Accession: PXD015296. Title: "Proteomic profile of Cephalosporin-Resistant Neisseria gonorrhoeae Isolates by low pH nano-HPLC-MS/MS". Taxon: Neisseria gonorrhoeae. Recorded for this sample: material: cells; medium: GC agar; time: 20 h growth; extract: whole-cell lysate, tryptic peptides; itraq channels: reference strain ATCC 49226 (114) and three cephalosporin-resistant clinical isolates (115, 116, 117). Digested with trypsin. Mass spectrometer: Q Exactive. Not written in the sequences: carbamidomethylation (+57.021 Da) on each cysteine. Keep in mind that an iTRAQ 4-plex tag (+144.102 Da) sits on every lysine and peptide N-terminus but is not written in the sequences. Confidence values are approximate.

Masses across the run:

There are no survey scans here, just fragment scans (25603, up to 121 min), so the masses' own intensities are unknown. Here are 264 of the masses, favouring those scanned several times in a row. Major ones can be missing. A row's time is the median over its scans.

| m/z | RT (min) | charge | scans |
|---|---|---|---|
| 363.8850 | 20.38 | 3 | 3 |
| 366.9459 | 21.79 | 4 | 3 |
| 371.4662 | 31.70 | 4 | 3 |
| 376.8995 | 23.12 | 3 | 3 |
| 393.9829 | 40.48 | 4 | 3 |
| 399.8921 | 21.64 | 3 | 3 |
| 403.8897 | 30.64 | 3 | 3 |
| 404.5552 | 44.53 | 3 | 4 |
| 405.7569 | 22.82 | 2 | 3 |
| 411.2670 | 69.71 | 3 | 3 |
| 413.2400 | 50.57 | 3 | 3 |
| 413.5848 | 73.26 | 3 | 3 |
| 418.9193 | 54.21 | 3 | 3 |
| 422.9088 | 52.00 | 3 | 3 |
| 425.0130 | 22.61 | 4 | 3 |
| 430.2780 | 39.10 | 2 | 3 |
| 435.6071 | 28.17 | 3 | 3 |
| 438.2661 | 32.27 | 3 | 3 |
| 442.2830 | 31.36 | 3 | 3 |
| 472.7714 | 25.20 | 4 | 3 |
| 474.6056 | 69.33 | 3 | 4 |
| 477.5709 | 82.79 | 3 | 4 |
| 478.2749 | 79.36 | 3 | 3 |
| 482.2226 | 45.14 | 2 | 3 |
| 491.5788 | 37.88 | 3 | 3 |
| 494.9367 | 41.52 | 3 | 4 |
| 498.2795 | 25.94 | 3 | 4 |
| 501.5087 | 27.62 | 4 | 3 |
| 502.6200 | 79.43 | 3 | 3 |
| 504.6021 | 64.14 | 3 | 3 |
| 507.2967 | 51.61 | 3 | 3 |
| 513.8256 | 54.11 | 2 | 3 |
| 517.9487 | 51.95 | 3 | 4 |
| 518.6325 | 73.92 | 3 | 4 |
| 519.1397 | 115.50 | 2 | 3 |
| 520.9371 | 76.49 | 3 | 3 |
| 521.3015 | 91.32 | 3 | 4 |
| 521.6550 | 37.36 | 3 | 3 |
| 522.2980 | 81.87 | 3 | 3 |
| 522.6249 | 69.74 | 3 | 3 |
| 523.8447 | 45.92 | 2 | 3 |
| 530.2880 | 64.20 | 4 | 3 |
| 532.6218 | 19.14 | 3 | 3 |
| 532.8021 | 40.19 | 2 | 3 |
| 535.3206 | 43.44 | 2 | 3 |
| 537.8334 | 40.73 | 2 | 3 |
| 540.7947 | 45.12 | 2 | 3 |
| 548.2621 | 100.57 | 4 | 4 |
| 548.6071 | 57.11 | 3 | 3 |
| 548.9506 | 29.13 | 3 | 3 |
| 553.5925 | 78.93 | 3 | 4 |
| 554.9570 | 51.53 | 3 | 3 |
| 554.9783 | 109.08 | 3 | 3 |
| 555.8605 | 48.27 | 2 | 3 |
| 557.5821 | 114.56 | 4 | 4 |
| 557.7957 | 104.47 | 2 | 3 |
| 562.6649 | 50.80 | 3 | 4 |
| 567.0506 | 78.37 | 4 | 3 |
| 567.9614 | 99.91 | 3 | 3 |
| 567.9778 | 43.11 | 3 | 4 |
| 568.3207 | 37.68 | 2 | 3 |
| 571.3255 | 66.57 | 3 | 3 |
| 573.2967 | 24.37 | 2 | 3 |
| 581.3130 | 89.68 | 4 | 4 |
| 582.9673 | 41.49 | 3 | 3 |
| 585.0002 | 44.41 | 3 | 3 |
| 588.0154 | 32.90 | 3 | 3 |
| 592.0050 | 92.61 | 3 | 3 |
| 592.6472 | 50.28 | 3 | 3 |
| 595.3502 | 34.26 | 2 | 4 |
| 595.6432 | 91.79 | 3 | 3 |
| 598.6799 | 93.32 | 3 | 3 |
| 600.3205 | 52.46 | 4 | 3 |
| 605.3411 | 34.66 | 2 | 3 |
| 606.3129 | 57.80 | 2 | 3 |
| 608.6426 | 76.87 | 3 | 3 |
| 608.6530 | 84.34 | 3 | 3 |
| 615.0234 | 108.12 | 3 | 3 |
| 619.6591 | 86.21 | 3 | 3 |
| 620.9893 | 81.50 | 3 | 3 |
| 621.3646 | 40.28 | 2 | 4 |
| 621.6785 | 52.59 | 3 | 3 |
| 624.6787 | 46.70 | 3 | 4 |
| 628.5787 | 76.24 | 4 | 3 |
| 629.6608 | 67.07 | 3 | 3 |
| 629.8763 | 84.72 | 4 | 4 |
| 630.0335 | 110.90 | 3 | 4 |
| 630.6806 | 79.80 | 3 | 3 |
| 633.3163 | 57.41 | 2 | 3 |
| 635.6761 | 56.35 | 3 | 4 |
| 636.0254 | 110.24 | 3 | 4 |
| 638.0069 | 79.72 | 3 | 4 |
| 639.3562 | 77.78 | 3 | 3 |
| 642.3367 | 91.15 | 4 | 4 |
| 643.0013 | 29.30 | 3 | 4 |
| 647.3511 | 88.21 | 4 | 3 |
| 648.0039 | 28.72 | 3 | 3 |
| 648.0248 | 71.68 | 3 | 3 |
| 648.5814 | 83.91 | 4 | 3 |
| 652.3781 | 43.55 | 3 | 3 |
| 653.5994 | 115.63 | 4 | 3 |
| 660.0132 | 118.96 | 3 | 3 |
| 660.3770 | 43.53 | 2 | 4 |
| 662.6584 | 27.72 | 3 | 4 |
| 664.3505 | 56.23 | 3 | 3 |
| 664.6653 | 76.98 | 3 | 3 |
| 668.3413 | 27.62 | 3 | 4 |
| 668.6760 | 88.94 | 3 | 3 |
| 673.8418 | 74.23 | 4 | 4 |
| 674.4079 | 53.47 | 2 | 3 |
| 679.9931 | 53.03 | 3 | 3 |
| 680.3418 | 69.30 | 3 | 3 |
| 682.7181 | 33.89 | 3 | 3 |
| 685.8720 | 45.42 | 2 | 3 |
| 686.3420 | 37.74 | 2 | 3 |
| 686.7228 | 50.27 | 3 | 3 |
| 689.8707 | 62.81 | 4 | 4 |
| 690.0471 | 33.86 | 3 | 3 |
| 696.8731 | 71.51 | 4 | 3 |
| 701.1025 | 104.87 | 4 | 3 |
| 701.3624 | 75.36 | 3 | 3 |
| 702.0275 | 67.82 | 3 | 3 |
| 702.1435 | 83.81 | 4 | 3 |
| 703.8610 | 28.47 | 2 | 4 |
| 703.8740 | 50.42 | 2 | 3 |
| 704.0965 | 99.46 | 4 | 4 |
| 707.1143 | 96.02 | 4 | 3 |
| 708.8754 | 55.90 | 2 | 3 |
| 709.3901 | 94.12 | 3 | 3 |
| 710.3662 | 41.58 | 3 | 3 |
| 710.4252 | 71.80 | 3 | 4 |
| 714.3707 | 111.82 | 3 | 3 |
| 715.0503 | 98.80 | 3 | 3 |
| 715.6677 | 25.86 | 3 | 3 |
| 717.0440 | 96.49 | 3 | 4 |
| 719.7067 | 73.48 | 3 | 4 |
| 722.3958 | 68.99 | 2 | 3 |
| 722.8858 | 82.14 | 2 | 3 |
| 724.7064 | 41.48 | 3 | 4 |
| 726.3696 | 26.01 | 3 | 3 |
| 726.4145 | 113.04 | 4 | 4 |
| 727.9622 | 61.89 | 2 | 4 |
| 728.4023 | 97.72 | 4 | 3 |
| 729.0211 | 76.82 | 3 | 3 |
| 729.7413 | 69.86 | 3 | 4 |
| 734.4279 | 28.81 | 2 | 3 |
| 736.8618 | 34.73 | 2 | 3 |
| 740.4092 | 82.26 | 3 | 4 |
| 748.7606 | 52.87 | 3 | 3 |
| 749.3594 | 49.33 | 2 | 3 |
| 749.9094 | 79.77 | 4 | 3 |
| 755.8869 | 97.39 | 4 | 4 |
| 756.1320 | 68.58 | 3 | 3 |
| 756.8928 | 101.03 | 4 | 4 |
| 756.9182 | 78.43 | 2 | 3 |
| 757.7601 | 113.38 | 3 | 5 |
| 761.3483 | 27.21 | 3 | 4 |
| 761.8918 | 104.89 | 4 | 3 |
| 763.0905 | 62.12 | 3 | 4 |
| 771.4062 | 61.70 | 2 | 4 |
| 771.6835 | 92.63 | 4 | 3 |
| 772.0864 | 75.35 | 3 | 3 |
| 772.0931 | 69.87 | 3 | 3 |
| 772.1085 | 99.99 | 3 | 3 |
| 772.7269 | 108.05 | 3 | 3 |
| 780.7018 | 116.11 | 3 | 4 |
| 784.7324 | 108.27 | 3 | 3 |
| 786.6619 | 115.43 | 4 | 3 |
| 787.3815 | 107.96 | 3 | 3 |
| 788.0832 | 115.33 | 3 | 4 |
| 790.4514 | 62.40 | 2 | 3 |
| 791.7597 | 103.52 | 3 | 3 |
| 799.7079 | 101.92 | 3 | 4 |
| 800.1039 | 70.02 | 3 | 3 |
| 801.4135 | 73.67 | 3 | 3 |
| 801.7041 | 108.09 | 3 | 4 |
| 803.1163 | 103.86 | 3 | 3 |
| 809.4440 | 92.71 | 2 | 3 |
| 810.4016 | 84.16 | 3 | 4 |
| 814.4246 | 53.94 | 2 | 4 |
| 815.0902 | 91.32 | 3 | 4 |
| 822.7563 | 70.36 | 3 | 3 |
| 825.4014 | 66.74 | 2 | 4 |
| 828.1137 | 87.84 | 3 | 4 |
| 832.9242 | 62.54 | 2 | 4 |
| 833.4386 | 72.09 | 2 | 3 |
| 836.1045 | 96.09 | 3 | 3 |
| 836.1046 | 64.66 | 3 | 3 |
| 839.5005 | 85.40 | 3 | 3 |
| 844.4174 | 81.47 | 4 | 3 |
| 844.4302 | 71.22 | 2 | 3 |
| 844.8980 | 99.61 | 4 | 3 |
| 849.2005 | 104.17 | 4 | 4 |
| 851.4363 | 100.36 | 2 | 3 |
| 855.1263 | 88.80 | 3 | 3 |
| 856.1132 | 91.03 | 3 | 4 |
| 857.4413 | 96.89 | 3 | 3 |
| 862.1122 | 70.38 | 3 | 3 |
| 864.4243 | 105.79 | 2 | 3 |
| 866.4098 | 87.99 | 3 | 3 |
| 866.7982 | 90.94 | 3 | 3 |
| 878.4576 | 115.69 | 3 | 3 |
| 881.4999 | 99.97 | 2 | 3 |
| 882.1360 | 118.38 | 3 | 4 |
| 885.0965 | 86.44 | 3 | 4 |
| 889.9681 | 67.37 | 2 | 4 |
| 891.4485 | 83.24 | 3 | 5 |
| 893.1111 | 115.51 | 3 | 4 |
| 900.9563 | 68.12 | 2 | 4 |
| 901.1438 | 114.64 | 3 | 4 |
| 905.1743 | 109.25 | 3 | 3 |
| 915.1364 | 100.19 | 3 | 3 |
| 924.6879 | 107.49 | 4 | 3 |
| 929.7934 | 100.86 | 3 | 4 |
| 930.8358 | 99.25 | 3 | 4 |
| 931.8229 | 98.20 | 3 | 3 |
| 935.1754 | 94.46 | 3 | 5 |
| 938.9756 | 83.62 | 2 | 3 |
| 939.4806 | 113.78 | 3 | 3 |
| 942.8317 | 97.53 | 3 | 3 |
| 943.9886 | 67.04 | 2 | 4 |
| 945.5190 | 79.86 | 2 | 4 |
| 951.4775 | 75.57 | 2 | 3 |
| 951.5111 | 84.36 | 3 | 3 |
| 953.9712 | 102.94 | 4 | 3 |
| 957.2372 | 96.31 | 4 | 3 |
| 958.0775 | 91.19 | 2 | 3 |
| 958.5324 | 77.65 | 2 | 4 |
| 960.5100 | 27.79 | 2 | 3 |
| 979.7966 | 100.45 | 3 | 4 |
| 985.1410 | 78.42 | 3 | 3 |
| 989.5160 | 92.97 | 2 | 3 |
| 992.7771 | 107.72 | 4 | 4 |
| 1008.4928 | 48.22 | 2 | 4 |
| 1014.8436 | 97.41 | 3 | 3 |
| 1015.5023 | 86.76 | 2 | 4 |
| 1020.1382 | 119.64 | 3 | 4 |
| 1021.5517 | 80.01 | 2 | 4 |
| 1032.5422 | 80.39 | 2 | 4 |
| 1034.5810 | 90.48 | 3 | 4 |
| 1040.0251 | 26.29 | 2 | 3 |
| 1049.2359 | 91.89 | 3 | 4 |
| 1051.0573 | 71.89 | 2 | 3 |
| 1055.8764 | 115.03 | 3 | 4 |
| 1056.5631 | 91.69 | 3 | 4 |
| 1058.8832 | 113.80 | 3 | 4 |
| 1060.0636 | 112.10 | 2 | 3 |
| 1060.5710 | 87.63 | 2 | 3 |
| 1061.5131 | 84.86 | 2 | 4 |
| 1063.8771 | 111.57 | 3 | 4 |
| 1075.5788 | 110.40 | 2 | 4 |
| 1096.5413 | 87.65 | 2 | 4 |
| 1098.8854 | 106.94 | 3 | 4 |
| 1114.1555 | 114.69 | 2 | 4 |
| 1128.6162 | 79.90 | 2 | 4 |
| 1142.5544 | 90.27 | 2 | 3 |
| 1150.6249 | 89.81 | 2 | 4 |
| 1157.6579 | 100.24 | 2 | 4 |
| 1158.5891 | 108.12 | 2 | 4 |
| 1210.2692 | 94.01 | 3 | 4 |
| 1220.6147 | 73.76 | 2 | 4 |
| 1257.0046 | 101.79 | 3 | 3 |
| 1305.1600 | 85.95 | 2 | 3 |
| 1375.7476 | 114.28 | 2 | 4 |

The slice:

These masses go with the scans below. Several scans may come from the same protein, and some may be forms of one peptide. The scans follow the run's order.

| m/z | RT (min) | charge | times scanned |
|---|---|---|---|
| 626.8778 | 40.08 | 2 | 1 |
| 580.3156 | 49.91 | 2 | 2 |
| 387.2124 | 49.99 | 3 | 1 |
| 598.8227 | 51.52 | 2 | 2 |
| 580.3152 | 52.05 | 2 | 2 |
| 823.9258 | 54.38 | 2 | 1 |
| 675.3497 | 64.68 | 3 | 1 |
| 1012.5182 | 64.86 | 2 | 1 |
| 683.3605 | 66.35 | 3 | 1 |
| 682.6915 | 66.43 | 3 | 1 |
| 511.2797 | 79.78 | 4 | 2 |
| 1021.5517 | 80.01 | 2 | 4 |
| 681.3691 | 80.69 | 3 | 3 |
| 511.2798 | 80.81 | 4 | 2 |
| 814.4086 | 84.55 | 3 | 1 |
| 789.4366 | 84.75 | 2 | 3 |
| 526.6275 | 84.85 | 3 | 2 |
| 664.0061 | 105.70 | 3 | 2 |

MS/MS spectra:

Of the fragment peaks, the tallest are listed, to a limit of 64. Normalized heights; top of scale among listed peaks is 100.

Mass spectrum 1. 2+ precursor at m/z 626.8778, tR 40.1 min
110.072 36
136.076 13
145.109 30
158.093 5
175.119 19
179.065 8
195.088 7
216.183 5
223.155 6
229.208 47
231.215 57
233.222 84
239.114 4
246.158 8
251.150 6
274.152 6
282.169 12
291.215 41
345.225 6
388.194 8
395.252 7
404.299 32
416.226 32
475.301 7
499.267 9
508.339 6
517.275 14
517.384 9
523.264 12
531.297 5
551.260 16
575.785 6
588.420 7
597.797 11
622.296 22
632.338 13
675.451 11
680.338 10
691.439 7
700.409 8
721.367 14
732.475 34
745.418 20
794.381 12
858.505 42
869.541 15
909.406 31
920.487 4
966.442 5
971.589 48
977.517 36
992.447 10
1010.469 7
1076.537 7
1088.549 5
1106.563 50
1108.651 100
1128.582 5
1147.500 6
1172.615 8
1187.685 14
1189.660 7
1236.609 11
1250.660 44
Assignment: HILLTGEAVR (confidence 99%)
Marked peaks: 110.07 [imm. H]; 145.11 [tag ion]; 158.09 [y1-NH3]; 175.12 [y1]; 282.17 [b1]; 345.23 [y3]; 395.25 [b2]; 508.34 [b3]; 632.34 [y6]; 745.42 [y7]; 858.51 [y8]; 971.59 [y9]
Further peaks fit a co-eluting peptide: VGDTYNDTHGSAIIK, 3+, precursor 627.00. Ions: 291.22 [y1]; 404.30 [y2]; 416.23 [b3]; 517.28 [b4]; 517.38 [y3]; 588.42 [y4]; 675.45 [y5]; 680.34 [b5]; 732.48 [y6]; 794.38 [b6]; 909.41 [b7]

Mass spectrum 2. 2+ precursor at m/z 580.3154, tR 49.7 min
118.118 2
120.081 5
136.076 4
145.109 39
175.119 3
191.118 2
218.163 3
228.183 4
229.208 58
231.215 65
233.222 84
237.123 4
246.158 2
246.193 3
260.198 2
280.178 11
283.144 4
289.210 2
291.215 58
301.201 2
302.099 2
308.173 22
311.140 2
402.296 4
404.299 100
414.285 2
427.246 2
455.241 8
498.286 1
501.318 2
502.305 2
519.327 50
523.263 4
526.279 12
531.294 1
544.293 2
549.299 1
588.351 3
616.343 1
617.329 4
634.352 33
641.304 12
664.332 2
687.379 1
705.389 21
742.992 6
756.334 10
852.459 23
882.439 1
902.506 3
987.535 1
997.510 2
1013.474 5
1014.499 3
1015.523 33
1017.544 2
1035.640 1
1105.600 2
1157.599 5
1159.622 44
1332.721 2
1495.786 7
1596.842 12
Assignment: YFAN[+0.9840]DLK (confidence 99%)
Marked peaks: 120.08 [imm. F]; 136.08 [imm. Y]; 145.11 [tag ion]; 280.18 [a1]; 291.22 [y1]; 302.10 [int AN[+0.9840]D]; 308.17 [b1]; 404.30 [y2]; 427.25 [a2]; 455.24 [b2]; 498.29 [a3]; 501.32 [y3-H2O]; 502.31 [y3-NH3]; 519.33 [y3]; 526.28 [b3]; 616.34 [y4-H2O]; 617.33 [y4-NH3]; 634.35 [y4]; 641.30 [b4]; 687.38 [y5-H2O]; 705.39 [y5]; 756.33 [b5]; 852.46 [y6]; 1159.62 [p]

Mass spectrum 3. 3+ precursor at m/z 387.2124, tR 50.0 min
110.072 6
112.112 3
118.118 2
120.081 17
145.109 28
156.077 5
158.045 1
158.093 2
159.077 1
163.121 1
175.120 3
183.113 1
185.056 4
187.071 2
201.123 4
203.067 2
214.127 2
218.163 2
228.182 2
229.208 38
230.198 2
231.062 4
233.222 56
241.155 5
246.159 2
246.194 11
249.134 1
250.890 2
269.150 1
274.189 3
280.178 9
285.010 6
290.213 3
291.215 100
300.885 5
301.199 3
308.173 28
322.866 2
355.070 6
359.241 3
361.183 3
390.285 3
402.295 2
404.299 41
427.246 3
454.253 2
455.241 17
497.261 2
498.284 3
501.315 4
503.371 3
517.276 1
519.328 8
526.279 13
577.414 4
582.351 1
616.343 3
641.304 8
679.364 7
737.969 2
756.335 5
The same neutral mass as scan 2, in a different charge state and at about the same time. Shared peaks include scan 2's b1, b2, b3, b4, b5, y1, y2 and y3.
Assignment: YFAN[+0.9840]DLK (confidence 99%)
Marked peaks: 120.08 [imm. F]; 145.11 [tag ion]; 159.08 [int AN[+0.9840]-CO]; 187.07 [int AN[+0.9840]]; 203.07 [int N[+0.9840]D-CO]; 231.06 [int N[+0.9840]D]; 274.19 [y1-NH3]; 280.18 [a1]; 291.22 [y1]; 308.17 [b1]; 404.30 [y2]; 427.25 [a2]; 455.24 [b2]; 498.28 [a3]; 501.32 [y3-H2O]; 519.33 [y3]; 526.28 [b3]; 616.34 [y4-H2O]; 641.30 [b4]; 756.34 [b5]

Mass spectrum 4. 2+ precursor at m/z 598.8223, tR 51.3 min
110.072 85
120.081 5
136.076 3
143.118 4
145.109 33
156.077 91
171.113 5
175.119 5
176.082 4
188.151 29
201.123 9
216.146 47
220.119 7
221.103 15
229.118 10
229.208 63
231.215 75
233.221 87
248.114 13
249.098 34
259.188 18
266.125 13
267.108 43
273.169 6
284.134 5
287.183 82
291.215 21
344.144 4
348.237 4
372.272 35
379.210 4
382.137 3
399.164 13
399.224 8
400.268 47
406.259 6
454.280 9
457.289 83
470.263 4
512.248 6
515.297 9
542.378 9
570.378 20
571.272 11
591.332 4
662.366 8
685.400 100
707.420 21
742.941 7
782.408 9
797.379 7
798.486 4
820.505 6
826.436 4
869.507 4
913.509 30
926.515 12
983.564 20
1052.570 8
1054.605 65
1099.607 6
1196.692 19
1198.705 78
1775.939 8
Assignment: AAIGIDIDQH (confidence 99%)
Marked peaks: 110.07 [imm. H]; 143.12 [int IG-CO]; 145.11 [tag ion]; 156.08 [y1]; 171.11 [int IG]; 188.15 [a1]; 201.12 [int ID-CO]; 216.15 [b1]; 229.12 [int ID]; 259.19 [a2]; 266.13 [y2-H2O]; 267.11 [y2-NH3]; 284.13 [y2]; 287.18 [b2]; 344.14 [int DID]; 372.27 [a3]; 382.14 [y3-NH3]; 399.16 [y3]; 399.22 [int IGID]; 400.27 [b3]; 457.29 [b4]; 512.25 [y4]; 542.38 [a5]; 570.38 [b5]; 685.40 [b6]; 797.38 [y7]; 798.49 [b7]; 913.51 [b8]

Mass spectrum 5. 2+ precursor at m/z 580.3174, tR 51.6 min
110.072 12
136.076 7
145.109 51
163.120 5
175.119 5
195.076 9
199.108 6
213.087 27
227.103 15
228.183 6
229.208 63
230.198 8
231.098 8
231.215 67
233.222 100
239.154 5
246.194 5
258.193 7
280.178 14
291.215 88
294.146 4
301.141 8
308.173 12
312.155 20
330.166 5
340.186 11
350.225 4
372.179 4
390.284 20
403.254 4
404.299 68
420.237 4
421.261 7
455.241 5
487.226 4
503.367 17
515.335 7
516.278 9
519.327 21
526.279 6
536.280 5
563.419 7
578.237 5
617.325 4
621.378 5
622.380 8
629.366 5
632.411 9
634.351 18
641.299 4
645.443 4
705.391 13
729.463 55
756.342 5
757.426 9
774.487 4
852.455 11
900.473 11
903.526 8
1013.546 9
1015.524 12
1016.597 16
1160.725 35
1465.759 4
The same precursor as scan 2, but 2 min later. The peaks in common include that scan's b3, b4, y1, y2, y3, y4, y5 and y6.
Assignment: YFAN[+0.9840]DLK (confidence 99%)
Marked peaks: 136.08 [imm. Y]; 145.11 [tag ion]; 280.18 [a1]; 291.22 [y1]; 308.17 [b1]; 404.30 [y2]; 455.24 [b2]; 519.33 [y3]; 526.28 [b3]; 617.33 [y4-NH3]; 634.35 [y4]; 641.30 [b4]; 705.39 [y5]; 852.46 [y6]

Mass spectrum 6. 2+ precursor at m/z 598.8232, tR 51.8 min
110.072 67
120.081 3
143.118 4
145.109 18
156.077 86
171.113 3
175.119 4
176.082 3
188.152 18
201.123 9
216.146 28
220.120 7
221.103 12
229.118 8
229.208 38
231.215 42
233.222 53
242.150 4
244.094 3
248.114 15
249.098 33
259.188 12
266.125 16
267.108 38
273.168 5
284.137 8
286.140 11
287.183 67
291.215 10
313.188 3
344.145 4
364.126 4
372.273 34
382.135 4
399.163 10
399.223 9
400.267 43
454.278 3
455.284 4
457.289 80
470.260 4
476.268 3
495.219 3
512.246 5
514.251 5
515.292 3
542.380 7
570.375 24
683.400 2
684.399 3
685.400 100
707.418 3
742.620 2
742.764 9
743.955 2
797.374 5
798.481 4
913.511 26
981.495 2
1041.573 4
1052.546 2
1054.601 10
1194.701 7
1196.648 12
The same precursor as scan 4. The peaks in common include scan 4's b6, b7, b8, y1, y2, y3, y4 and y7.
Assignment: AAIGIDIDQH (confidence 99%)
Marked peaks: 110.07 [imm. H]; 143.12 [int IG-CO]; 145.11 [tag ion]; 156.08 [y1]; 171.11 [int IG]; 188.15 [a1]; 201.12 [int ID-CO]; 216.15 [b1]; 229.12 [int ID]; 242.15 [int AIG]; 244.09 [int DQ]; 259.19 [a2]; 266.13 [y2-H2O]; 267.11 [y2-NH3]; 284.14 [y2]; 286.14 [int GID]; 287.18 [b2]; 344.15 [int DID]; 372.27 [a3]; 382.14 [y3-NH3]; 399.16 [y3]; 399.22 [int IGID]; 400.27 [b3]; 457.29 [b4]; 495.22 [y4-NH3]; 512.25 [y4]; 542.38 [a5]; 570.38 [b5]; 685.40 [b6]; 797.37 [y7]; 798.48 [b7]; 913.51 [b8]; 981.50 [y9]; 1041.57 [b9]

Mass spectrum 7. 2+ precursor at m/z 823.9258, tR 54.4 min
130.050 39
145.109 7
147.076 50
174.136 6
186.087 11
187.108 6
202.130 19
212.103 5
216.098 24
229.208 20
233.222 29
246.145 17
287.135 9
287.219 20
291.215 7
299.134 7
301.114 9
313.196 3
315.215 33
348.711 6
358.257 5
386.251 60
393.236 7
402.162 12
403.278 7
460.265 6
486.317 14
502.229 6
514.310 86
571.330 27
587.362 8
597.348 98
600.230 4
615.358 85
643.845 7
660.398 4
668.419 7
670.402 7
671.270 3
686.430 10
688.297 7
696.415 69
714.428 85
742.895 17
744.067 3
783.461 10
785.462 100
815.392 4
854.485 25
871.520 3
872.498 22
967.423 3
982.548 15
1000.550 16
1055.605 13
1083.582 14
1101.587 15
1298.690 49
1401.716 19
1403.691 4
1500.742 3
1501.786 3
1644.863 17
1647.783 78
Assignment: GIAQTVASQTNADVQ (confidence 99%)
Marked peaks: 130.05 [y1-NH3]; 145.11 [tag ion]; 147.08 [y1]; 174.14 [a1]; 186.09 [int NA]; 202.13 [b1]; 216.10 [int SQ]; 246.15 [y2]; 287.14 [int ASQ]; 287.22 [a2]; 301.11 [int NAD]; 315.22 [b2]; 358.26 [a3]; 386.25 [b3]; 402.16 [int TNAD]; 486.32 [a4]; 514.31 [b4]; 587.36 [a5]; 597.35 [b5-H2O]; 615.36 [b5]; 686.43 [a6]; 696.42 [b6-H2O]; 714.43 [b6]; 785.46 [b7]; 854.49 [b8-H2O]; 872.50 [b8]; 982.55 [b9-H2O]; 1000.55 [b9]; 1083.58 [b10-H2O]; 1401.72 [b13]

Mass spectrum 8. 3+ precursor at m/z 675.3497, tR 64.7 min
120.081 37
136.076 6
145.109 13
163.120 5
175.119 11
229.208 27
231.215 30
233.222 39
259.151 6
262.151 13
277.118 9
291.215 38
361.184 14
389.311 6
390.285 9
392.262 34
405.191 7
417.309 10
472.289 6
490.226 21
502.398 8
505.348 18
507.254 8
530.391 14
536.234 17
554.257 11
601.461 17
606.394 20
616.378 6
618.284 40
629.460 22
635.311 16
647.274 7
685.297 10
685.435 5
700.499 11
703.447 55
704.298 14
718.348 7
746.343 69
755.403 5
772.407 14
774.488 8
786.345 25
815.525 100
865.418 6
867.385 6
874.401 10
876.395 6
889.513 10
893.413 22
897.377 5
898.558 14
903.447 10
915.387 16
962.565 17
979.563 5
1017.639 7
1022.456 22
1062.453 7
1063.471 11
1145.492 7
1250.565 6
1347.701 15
Assignment: TDEQQFELDAPTLTK (confidence 99%)
Marked peaks: 120.08 [imm. F]; 145.11 [tag ion]; 291.22 [y1]; 361.18 [b2]; 392.26 [y2]; 490.23 [b3]; 505.35 [y3]; 606.39 [y4]; 618.28 [b4]; 685.44 [y5-H2O]; 703.45 [y5]; 718.35 [a5]; 746.34 [b5]; 774.49 [y6]; 865.42 [a6]; 889.51 [y7]; 893.41 [b6]; 1022.46 [b7]; 1250.57 [b9]
Further peaks fit a co-eluting peptide: KLVADMFETM[+15.9949]YESR, 3+, precursor 675.34. Ions: 175.12 [y1]; 262.15 [y2]; 530.39 [b2]; 554.26 [y4]; 629.46 [b3]; 700.50 [b4]; 815.53 [b5]

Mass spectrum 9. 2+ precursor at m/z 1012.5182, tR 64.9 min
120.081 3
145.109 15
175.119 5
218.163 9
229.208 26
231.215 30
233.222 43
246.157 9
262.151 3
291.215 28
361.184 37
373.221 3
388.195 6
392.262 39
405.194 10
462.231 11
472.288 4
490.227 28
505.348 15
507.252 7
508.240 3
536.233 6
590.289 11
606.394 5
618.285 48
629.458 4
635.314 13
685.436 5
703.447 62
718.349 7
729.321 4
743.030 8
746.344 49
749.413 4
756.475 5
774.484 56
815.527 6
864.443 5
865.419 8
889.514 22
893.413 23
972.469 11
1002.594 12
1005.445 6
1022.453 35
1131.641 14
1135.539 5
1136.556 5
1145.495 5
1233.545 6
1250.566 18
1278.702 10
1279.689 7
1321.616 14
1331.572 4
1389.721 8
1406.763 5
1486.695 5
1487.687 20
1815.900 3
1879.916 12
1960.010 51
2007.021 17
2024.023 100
Same neutral mass as scan 8, in a different charge state and at about the same time. Recurring here: that scan's b9, y1, y2, y3, y4, y5, y6 and y7.
Assignment: TDEQQFELDAPTLTK (confidence 90%)
Marked peaks: 120.08 [imm. F]; 145.11 [tag ion]; 218.16 [a1]; 246.16 [b1]; 291.22 [y1]; 361.18 [b2]; 392.26 [y2]; 462.23 [a3]; 490.23 [b3]; 505.35 [y3]; 590.29 [a4]; 606.39 [y4]; 618.29 [b4]; 685.44 [y5-H2O]; 703.45 [y5]; 718.35 [a5]; 729.32 [b5-NH3]; 746.34 [b5]; 756.48 [y6-H2O]; 774.48 [y6]; 865.42 [a6]; 889.51 [y7]; 893.41 [b6]; 1002.59 [y8]; 1022.45 [b7]; 1131.64 [y9]; 1135.54 [b8]; 1233.55 [b9-NH3]; 1250.57 [b9]; 1278.70 [y10]; 1406.76 [y11]

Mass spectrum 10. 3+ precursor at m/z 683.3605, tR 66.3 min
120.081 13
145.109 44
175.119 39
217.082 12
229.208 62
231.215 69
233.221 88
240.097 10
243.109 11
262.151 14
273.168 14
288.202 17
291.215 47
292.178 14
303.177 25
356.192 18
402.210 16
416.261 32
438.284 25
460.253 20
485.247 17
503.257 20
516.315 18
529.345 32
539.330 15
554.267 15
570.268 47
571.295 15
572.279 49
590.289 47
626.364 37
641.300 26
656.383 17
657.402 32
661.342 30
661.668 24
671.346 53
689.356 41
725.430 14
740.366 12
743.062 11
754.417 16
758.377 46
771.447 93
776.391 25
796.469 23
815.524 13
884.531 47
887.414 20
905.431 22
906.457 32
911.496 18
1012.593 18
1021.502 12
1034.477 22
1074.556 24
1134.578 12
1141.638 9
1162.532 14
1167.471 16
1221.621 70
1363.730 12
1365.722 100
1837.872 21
Assignment: QETSVSEEQLNQLIQR with an M+2 precursor (confidence 99%)
Marked peaks: 145.11 [tag ion]; 175.12 [y1]; 217.08 [int SE]; 243.11 [int NQ]; 273.17 [b1]; 303.18 [y2]; 356.19 [int QLN]; 402.21 [b2]; 416.26 [y3]; 485.25 [b3-H2O]; 503.26 [b3]; 529.35 [y4]; 572.28 [b4-H2O]; 590.29 [b4]; 657.40 [y5]; 671.35 [b5-H2O]; 689.36 [b5]; 754.42 [y6-NH3]; 758.38 [b6-H2O]; 771.45 [y6]; 776.39 [b6]; 884.53 [y7]; 887.41 [b7-H2O]; 905.43 [b7]; 1012.59 [y8]; 1034.48 [b8]; 1141.64 [y9]; 1162.53 [b9]

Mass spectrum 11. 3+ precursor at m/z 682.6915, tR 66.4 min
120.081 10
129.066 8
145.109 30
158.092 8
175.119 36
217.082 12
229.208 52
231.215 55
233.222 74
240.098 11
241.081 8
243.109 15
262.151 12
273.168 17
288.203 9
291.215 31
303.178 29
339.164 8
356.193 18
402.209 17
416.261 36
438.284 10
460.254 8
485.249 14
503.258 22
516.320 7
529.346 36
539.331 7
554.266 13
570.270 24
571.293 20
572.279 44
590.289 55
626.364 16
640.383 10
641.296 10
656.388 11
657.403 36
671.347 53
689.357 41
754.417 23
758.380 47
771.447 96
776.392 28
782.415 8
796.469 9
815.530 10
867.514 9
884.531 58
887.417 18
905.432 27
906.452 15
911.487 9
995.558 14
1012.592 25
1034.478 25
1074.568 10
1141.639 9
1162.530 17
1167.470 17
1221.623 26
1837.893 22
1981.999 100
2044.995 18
Assignment: QETSVSEEQLNQLIQR (confidence 99%)
Marked peaks: 145.11 [tag ion]; 158.09 [y1-NH3]; 175.12 [y1]; 217.08 [int SE]; 243.11 [int NQ]; 273.17 [b1]; 303.18 [y2]; 356.19 [int QLN]; 402.21 [b2]; 416.26 [y3]; 485.25 [b3-H2O]; 503.26 [b3]; 529.35 [y4]; 572.28 [b4-H2O]; 590.29 [b4]; 640.38 [y5-NH3]; 657.40 [y5]; 671.35 [b5-H2O]; 689.36 [b5]; 754.42 [y6-NH3]; 758.38 [b6-H2O]; 771.45 [y6]; 776.39 [b6]; 884.53 [y7]; 887.42 [b7-H2O]; 905.43 [b7]; 995.56 [y8-NH3]; 1012.59 [y8]; 1034.48 [b8]; 1141.64 [y9]; 1162.53 [b9]
Further peaks fit a co-eluting peptide: FYDAVSTFK, 2+, precursor 683.37. Ions: 291.22 [y1]; 438.28 [y2]; 539.33 [y3]; 570.27 [b3]; 626.36 [y4]; 796.47 [y6]

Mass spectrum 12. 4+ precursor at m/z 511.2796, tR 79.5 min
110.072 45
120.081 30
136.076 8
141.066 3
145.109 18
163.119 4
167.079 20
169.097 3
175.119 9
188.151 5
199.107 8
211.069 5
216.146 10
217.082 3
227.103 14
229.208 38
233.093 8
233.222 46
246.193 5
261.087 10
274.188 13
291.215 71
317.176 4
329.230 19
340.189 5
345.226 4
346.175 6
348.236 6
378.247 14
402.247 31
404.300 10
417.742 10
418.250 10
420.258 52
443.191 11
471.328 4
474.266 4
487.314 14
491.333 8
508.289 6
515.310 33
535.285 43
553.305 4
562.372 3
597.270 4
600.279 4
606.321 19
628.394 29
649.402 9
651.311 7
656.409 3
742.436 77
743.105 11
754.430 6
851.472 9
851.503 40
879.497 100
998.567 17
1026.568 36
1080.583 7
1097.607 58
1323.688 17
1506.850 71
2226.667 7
Assignment: ALWINHFAPELADEK (confidence 99%)
Marked peaks: 110.07 [imm. H]; 120.08 [imm. F]; 145.11 [tag ion]; 169.10 [int AP]; 188.15 [a1]; 199.11 [int PE-CO]; 216.15 [b1]; 227.10 [int PE]; 274.19 [y1-NH3]; 291.22 [y1]; 329.23 [b2]; 340.19 [int PEL]; 402.25 [y2-H2O]; 420.26 [y2]; 487.31 [a3]; 515.31 [b3]; 535.29 [y3]; 606.32 [y4]; 628.39 [b4]; 742.44 [b5]; 851.50 [a6]; 879.50 [b6]; 998.57 [a7]; 1026.57 [b7]; 1080.58 [b8-NH3]; 1097.61 [b8]; 1323.69 [b10]

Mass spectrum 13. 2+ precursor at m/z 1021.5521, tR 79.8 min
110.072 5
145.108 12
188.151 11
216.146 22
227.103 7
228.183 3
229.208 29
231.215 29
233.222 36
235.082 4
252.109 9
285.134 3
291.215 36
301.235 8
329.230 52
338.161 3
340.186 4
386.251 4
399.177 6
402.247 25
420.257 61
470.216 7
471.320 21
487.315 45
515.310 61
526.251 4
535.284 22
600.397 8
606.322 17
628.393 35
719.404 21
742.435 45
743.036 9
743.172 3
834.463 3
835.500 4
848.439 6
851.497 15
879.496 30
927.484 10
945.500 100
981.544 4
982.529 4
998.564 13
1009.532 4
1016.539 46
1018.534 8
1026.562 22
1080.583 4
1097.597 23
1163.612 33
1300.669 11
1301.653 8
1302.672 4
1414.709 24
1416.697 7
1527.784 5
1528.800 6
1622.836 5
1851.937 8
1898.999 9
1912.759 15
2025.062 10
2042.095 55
Same neutral mass as scan 12, in a different charge state and at about the same time. The peaks in common include that scan's b5, b6, b7, b8, y1, y2, y3 and y4.
Assignment: ALWINHFAPELADEK (confidence 99%)
Marked peaks: 110.07 [imm. H]; 145.11 [tag ion]; 188.15 [a1]; 216.15 [b1]; 227.10 [int PE]; 252.11 [int NH]; 285.13 [int HF]; 291.22 [y1]; 301.24 [a2]; 329.23 [b2]; 340.19 [int PEL]; 399.18 [int NHF]; 402.25 [y2-H2O]; 420.26 [y2]; 470.22 [int NHFA]; 487.32 [a3]; 515.31 [b3]; 526.25 [int PELAD]; 535.28 [y3]; 600.40 [a4]; 606.32 [y4]; 628.39 [b4]; 719.40 [y5]; 742.44 [b5]; 848.44 [y6]; 851.50 [a6]; 879.50 [b6]; 927.48 [y7-H2O]; 945.50 [y7]; 998.56 [a7]; 1009.53 [b7-NH3]; 1016.54 [y8]; 1026.56 [b7]; 1080.58 [b8-NH3]; 1097.60 [b8]; 1163.61 [y9]; 1300.67 [y10]; 1414.71 [y11]; 1527.78 [y12]; 1528.80 [y12 isotope]; 1622.84 [b13]; 2042.10 [p]

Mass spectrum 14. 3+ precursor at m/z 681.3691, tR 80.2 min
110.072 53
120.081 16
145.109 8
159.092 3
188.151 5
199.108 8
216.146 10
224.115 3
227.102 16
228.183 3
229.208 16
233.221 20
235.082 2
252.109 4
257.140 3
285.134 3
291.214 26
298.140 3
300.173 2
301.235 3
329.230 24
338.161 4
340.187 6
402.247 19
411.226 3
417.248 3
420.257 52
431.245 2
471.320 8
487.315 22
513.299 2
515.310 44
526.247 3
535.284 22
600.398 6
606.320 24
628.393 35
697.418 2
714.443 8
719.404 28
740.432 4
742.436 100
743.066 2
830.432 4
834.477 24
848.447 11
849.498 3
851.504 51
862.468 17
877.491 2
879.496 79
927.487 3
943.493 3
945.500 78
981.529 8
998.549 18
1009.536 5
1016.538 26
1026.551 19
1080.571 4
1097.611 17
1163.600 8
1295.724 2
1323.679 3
The same neutral mass as scan 12, at another charge. Shared peaks include that scan's b3, b4, b5, b6, y1, y2, y3 and y4.
Assignment: ALWINHFAPELADEK (confidence 99%)
Marked peaks: 110.07 [imm. H]; 120.08 [imm. F]; 145.11 [tag ion]; 159.09 [imm. W]; 188.15 [a1]; 199.11 [int PE-CO]; 216.15 [b1]; 224.12 [int NH-CO]; 227.10 [int PE]; 252.11 [int NH]; 257.14 [int HF-CO]; 285.13 [int HF]; 291.21 [y1]; 298.14 [int APE]; 300.17 [int LW]; 301.24 [a2]; 329.23 [b2]; 340.19 [int PEL]; 402.25 [y2-H2O]; 411.23 [int APEL]; 420.26 [y2]; 431.25 [b6-H2O++]; 487.32 [a3]; 515.31 [b3]; 526.25 [int PELAD]; 535.28 [y3]; 600.40 [a4]; 606.32 [y4]; 628.39 [b4]; 714.44 [a5]; 719.40 [y5]; 742.44 [b5]; 830.43 [y6-H2O]; 848.45 [y6]; 851.50 [a6]; 862.47 [b6-NH3]; 879.50 [b6]; 927.49 [y7-H2O]; 945.50 [y7]; 1009.54 [b7-NH3]; 1016.54 [y8]; 1080.57 [b8-NH3]; 1163.60 [y9]

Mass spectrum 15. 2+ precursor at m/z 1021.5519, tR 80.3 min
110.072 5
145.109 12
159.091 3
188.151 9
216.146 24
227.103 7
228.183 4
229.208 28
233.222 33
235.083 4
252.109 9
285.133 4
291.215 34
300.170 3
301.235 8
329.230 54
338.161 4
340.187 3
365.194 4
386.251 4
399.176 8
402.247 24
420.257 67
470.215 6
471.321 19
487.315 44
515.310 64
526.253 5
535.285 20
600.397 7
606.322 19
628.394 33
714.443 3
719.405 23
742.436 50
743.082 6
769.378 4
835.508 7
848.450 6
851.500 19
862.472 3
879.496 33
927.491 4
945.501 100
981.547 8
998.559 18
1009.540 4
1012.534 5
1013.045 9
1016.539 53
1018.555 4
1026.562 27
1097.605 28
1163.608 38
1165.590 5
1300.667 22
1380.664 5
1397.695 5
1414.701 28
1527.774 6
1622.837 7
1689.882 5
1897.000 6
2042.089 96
Same neutral mass as scan 12, in a different charge state. The peaks in common include that scan's b5, b6, b7, b8, y1, y2, y3 and y4.
Assignment: ALWINHFAPELADEK (confidence 99%)
Marked peaks: 110.07 [imm. H]; 145.11 [tag ion]; 159.09 [imm. W]; 188.15 [a1]; 216.15 [b1]; 227.10 [int PE]; 252.11 [int NH]; 285.13 [int HF]; 291.22 [y1]; 300.17 [int LW]; 301.24 [a2]; 329.23 [b2]; 340.19 [int PEL]; 365.19 [int INH]; 399.18 [int NHF]; 402.25 [y2-H2O]; 420.26 [y2]; 470.22 [int NHFA]; 487.32 [a3]; 515.31 [b3]; 526.25 [int PELAD]; 535.29 [y3]; 600.40 [a4]; 606.32 [y4]; 628.39 [b4]; 714.44 [a5]; 719.41 [y5]; 742.44 [b5]; 848.45 [y6]; 851.50 [a6]; 862.47 [b6-NH3]; 879.50 [b6]; 927.49 [y7-H2O]; 945.50 [y7]; 1009.54 [b7-NH3]; 1013.05 [p-NH3++]; 1016.54 [y8]; 1026.56 [b7]; 1097.61 [b8]; 1163.61 [y9]; 1300.67 [y10]; 1414.70 [y11]; 1622.84 [b13]; 2042.09 [p]

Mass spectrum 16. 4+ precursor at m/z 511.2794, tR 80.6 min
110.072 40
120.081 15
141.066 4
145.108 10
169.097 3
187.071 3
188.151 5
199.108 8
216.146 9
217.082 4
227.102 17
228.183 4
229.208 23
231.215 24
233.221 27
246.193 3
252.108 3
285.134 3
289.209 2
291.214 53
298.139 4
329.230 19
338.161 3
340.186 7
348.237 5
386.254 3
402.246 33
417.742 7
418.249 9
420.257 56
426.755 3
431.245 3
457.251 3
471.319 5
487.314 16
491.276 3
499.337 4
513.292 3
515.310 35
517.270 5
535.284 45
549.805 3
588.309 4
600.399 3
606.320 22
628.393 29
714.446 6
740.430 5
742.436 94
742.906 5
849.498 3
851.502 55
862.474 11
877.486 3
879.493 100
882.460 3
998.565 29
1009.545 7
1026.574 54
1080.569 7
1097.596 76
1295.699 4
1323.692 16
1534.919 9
Same neutral mass as scan 15, at another charge and at about the same time. Recurring here: that scan's b4, b5, b6, b8, y1, y2, y3 and y4.
Assignment: ALWINHFAPELADEK (confidence 99%)
Marked peaks: 110.07 [imm. H]; 120.08 [imm. F]; 145.11 [tag ion]; 169.10 [int AP]; 187.07 [int AD]; 188.15 [a1]; 199.11 [int PE-CO]; 216.15 [b1]; 227.10 [int PE]; 252.11 [int NH]; 285.13 [int HF]; 291.21 [y1]; 298.14 [int APE]; 329.23 [b2]; 340.19 [int PEL]; 402.25 [y2-H2O]; 420.26 [y2]; 431.25 [b6-H2O++]; 487.31 [a3]; 515.31 [b3]; 517.27 [y3-H2O]; 535.28 [y3]; 588.31 [y4-H2O]; 600.40 [a4]; 606.32 [y4]; 628.39 [b4]; 714.45 [a5]; 742.44 [b5]; 851.50 [a6]; 862.47 [b6-NH3]; 879.49 [b6]; 1080.57 [b8-NH3]; 1097.60 [b8]; 1295.70 [a10]; 1323.69 [b10]

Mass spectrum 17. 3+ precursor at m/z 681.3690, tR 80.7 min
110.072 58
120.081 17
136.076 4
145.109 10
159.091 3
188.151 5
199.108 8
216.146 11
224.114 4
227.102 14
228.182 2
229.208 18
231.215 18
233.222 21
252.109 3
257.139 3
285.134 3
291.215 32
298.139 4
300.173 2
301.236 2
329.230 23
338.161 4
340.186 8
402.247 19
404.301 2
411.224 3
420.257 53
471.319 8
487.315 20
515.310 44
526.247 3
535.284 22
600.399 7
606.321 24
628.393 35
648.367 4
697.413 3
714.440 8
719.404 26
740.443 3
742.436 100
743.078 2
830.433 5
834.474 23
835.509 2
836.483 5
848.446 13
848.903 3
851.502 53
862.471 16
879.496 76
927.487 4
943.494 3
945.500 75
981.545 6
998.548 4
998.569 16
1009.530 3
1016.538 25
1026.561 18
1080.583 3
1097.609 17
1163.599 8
The same precursor as scan 14. The peaks in common include that scan's y2, y3, y4, y5, y6, y7, y8 and y9.
Assignment: ALWINHFAPELADEK (confidence 99%)
Marked peaks: 110.07 [imm. H]; 120.08 [imm. F]; 145.11 [tag ion]; 159.09 [imm. W]; 188.15 [a1]; 199.11 [int PE-CO]; 216.15 [b1]; 224.11 [int NH-CO]; 227.10 [int PE]; 252.11 [int NH]; 257.14 [int HF-CO]; 285.13 [int HF]; 291.22 [y1]; 298.14 [int APE]; 301.24 [a2]; 329.23 [b2]; 340.19 [int PEL]; 402.25 [y2-H2O]; 411.22 [int APEL]; 420.26 [y2]; 487.32 [a3]; 515.31 [b3]; 526.25 [int PELAD]; 535.28 [y3]; 600.40 [a4]; 606.32 [y4]; 628.39 [b4]; 714.44 [a5]; 719.40 [y5]; 742.44 [b5]; 830.43 [y6-H2O]; 848.45 [y6]; 851.50 [a6]; 862.47 [b6-NH3]; 879.50 [b6]; 927.49 [y7-H2O]; 945.50 [y7]; 998.57 [a7]; 1009.53 [b7-NH3]; 1016.54 [y8]; 1026.56 [b7]; 1080.58 [b8-NH3]; 1097.61 [b8]; 1163.60 [y9]

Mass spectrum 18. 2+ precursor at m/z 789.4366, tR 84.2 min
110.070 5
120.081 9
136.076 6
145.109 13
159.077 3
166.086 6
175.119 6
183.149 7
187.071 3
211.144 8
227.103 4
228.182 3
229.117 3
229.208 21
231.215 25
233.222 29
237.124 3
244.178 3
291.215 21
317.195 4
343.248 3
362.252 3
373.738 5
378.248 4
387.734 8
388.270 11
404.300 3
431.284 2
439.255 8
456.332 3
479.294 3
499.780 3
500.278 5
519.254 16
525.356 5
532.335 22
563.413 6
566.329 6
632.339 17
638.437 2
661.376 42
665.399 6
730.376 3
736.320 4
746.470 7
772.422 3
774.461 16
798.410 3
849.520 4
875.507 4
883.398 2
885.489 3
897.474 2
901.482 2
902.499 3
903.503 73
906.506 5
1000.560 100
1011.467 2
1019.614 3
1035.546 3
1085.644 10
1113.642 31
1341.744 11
Assignment: KDEIEPLIDAF (confidence 99%)
Marked peaks: 120.08 [imm. F]; 145.11 [tag ion]; 159.08 [int DA-CO]; 166.09 [y1]; 183.15 [int PL-CO]; 187.07 [int DA]; 211.14 [int PL]; 227.10 [int EP]; 229.12 [int ID]; 237.12 [y2]; 439.26 [int PLID]; 532.34 [b2]; 661.38 [b3]; 746.47 [a4]; 774.46 [b4]; 875.51 [a5]; 885.49 [b5-H2O]; 903.50 [b5]; 1000.56 [b6]; 1085.64 [a7]; 1113.64 [b7]; 1341.74 [b9]

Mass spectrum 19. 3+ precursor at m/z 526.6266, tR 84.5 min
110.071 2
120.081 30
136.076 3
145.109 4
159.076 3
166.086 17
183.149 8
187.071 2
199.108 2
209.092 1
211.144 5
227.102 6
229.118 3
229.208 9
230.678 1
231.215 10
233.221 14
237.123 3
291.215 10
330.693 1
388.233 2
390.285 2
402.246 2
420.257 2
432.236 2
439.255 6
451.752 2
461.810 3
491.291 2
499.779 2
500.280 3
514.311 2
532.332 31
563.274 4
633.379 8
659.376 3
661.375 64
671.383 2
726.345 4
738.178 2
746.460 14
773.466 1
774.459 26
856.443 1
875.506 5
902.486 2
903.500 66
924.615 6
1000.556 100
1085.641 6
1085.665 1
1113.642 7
The same neutral mass as scan 18, in a different charge state and at about the same time. Shared peaks include that scan's b2, b3, b4, b5, b6, b7, y1 and y2.
Assignment: KDEIEPLIDAF (confidence 99%)
Marked peaks: 120.08 [imm. F]; 145.11 [tag ion]; 159.08 [int DA-CO]; 166.09 [y1]; 183.15 [int PL-CO]; 187.07 [int DA]; 199.11 [int EP-CO]; 209.09 [int EP-H2O]; 211.14 [int PL]; 227.10 [int EP]; 229.12 [int ID]; 237.12 [y2]; 439.26 [int PLID]; 532.33 [b2]; 633.38 [a3]; 661.38 [b3]; 671.38 [b9++]; 746.46 [a4]; 774.46 [b4]; 875.51 [a5]; 903.50 [b5]; 1000.56 [b6]; 1085.64 [a7]; 1113.64 [b7]

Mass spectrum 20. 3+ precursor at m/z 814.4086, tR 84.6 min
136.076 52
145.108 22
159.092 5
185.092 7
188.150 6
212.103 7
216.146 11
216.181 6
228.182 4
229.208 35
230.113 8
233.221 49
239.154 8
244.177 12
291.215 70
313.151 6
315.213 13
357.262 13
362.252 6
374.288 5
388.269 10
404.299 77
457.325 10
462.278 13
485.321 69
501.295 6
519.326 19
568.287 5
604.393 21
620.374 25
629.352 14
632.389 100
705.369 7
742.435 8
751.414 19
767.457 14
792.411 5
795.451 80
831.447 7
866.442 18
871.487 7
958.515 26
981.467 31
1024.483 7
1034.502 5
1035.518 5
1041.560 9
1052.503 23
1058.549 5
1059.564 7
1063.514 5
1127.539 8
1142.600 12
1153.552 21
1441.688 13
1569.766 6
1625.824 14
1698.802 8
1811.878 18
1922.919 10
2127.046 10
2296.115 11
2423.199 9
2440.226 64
Assignment: VLQFYYTTQTADDMTDIK (confidence 99%)
Marked peaks: 136.08 [imm. Y]; 145.11 [tag ion]; 212.10 [int TQ-H2O]; 216.18 [a1]; 230.11 [int TQ]; 244.18 [b1]; 291.22 [y1]; 357.26 [b2]; 404.30 [y2]; 457.33 [a3]; 485.32 [b3]; 519.33 [y3]; 604.39 [a4]; 620.37 [y4]; 632.39 [b4]; 751.41 [y5]; 767.46 [a5]; 795.45 [b5]; 866.44 [y6]; 958.52 [b6]; 981.47 [y7]; 1034.50 [y8-H2O]; 1041.56 [b7-H2O]; 1052.50 [y8]; 1059.56 [b7]; 1142.60 [b8-H2O]; 1153.55 [y9]

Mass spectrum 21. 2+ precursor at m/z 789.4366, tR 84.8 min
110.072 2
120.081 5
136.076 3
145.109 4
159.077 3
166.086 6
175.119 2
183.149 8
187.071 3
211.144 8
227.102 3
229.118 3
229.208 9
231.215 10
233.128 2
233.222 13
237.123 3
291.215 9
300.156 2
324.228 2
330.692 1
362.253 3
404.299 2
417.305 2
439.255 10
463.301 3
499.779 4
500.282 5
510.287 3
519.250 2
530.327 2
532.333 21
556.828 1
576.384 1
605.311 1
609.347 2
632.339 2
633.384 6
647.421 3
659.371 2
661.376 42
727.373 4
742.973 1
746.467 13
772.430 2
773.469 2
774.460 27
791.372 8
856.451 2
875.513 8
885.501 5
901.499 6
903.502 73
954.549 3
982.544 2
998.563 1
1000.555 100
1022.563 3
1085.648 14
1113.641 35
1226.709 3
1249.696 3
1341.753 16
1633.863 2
The same precursor as scan 18. The peaks in common include that scan's b3, b4, b5, b6, b7, b9, y1 and y2.
Assignment: KDEIEPLIDAF (confidence 99%)
Marked peaks: 120.08 [imm. F]; 145.11 [tag ion]; 159.08 [int DA-CO]; 166.09 [y1]; 183.15 [int PL-CO]; 187.07 [int DA]; 211.14 [int PL]; 227.10 [int EP]; 229.12 [int ID]; 237.12 [y2]; 300.16 [int IDA]; 324.23 [int PLI]; 417.31 [b1]; 439.26 [int PLID]; 532.33 [b2]; 633.38 [a3]; 661.38 [b3]; 746.47 [a4]; 774.46 [b4]; 875.51 [a5]; 903.50 [b5]; 982.54 [b6-H2O]; 1000.56 [b6]; 1085.65 [a7]; 1113.64 [b7]; 1341.75 [b9]

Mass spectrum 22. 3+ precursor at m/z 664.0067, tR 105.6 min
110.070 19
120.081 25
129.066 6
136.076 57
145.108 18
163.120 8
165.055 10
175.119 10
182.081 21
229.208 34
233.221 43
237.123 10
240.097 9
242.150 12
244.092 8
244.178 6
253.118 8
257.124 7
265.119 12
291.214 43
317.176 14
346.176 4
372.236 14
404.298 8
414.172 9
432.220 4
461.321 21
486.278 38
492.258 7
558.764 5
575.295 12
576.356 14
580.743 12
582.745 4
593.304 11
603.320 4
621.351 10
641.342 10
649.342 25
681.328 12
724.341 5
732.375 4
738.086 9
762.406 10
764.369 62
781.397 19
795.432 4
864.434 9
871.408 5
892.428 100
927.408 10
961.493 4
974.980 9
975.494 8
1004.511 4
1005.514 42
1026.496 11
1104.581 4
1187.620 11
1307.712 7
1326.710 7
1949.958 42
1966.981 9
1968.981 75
Assignment: VQNYDQLVTYLQQAY (confidence 99%)
Marked peaks: 136.08 [imm. Y]; 145.11 [tag ion]; 182.08 [y1]; 244.18 [b1]; 253.12 [y2]; 372.24 [b2]; 486.28 [b3]; 621.35 [a4]; 649.34 [b4]; 764.37 [b5]; 864.43 [a6]; 892.43 [b6]; 1005.51 [b7]; 1104.58 [b8]; 1187.62 [b9-H2O]

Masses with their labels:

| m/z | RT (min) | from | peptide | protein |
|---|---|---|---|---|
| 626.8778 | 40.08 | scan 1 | HILLTGEAVR | PilM (A0AAX2TQT1) |
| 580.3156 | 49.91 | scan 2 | YFAN[+0.9840]DLK | PilM (A0AAX2TQT1) |
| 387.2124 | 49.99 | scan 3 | YFAN[+0.9840]DLK | PilM (A0AAX2TQT1) |
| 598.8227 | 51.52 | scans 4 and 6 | AAIGIDIDQH | PilM (A0AAX2TQT1) |
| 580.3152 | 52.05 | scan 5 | YFAN[+0.9840]DLK | PilM (A0AAX2TQT1) |
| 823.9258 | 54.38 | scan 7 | GIAQTVASQTNADVQ | PilM (A0AAX2TQT1) |
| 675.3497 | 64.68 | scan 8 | TDEQQFELDAPTLTK | PilM (A0AAX2TQT1) |
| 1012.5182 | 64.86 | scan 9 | TDEQQFELDAPTLTK | PilM (A0AAX2TQT1) |
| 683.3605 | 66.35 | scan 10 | QETSVSEEQLNQLIQR with an M+2 precursor | PilM (A0AAX2TQT1) |
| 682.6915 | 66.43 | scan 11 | QETSVSEEQLNQLIQR | PilM (A0AAX2TQT1) |
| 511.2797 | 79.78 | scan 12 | ALWINHFAPELADEK | PilM (A0AAX2TQT1) |
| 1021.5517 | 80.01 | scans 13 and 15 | ALWINHFAPELADEK | PilM (A0AAX2TQT1) |
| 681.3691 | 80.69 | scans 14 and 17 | ALWINHFAPELADEK | PilM (A0AAX2TQT1) |
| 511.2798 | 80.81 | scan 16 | ALWINHFAPELADEK | PilM (A0AAX2TQT1) |
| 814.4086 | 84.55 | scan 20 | VLQFYYTTQTADDMTDIK | PilM (A0AAX2TQT1) |
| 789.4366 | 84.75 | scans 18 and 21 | KDEIEPLIDAF | PilM (A0AAX2TQT1) |
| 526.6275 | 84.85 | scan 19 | KDEIEPLIDAF | PilM (A0AAX2TQT1) |
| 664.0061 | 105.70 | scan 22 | VQNYDQLVTYLQQAY | PilM (A0AAX2TQT1) |

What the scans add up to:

- Scans 1, 2, 3, 4, 5, 6, 7, 8, 9, 10, 11, 12, 13, 14, 15, 16, 17, 18, 19, 20, 21 and 22: 10 peptides of PilM (E8M63_04930, A0AAX2TQT1). These scans cover residues 28-37, 72-86, 163-173, 195-209, 234-249, 290-317, 320-334 and 341-362 of its 371 residues.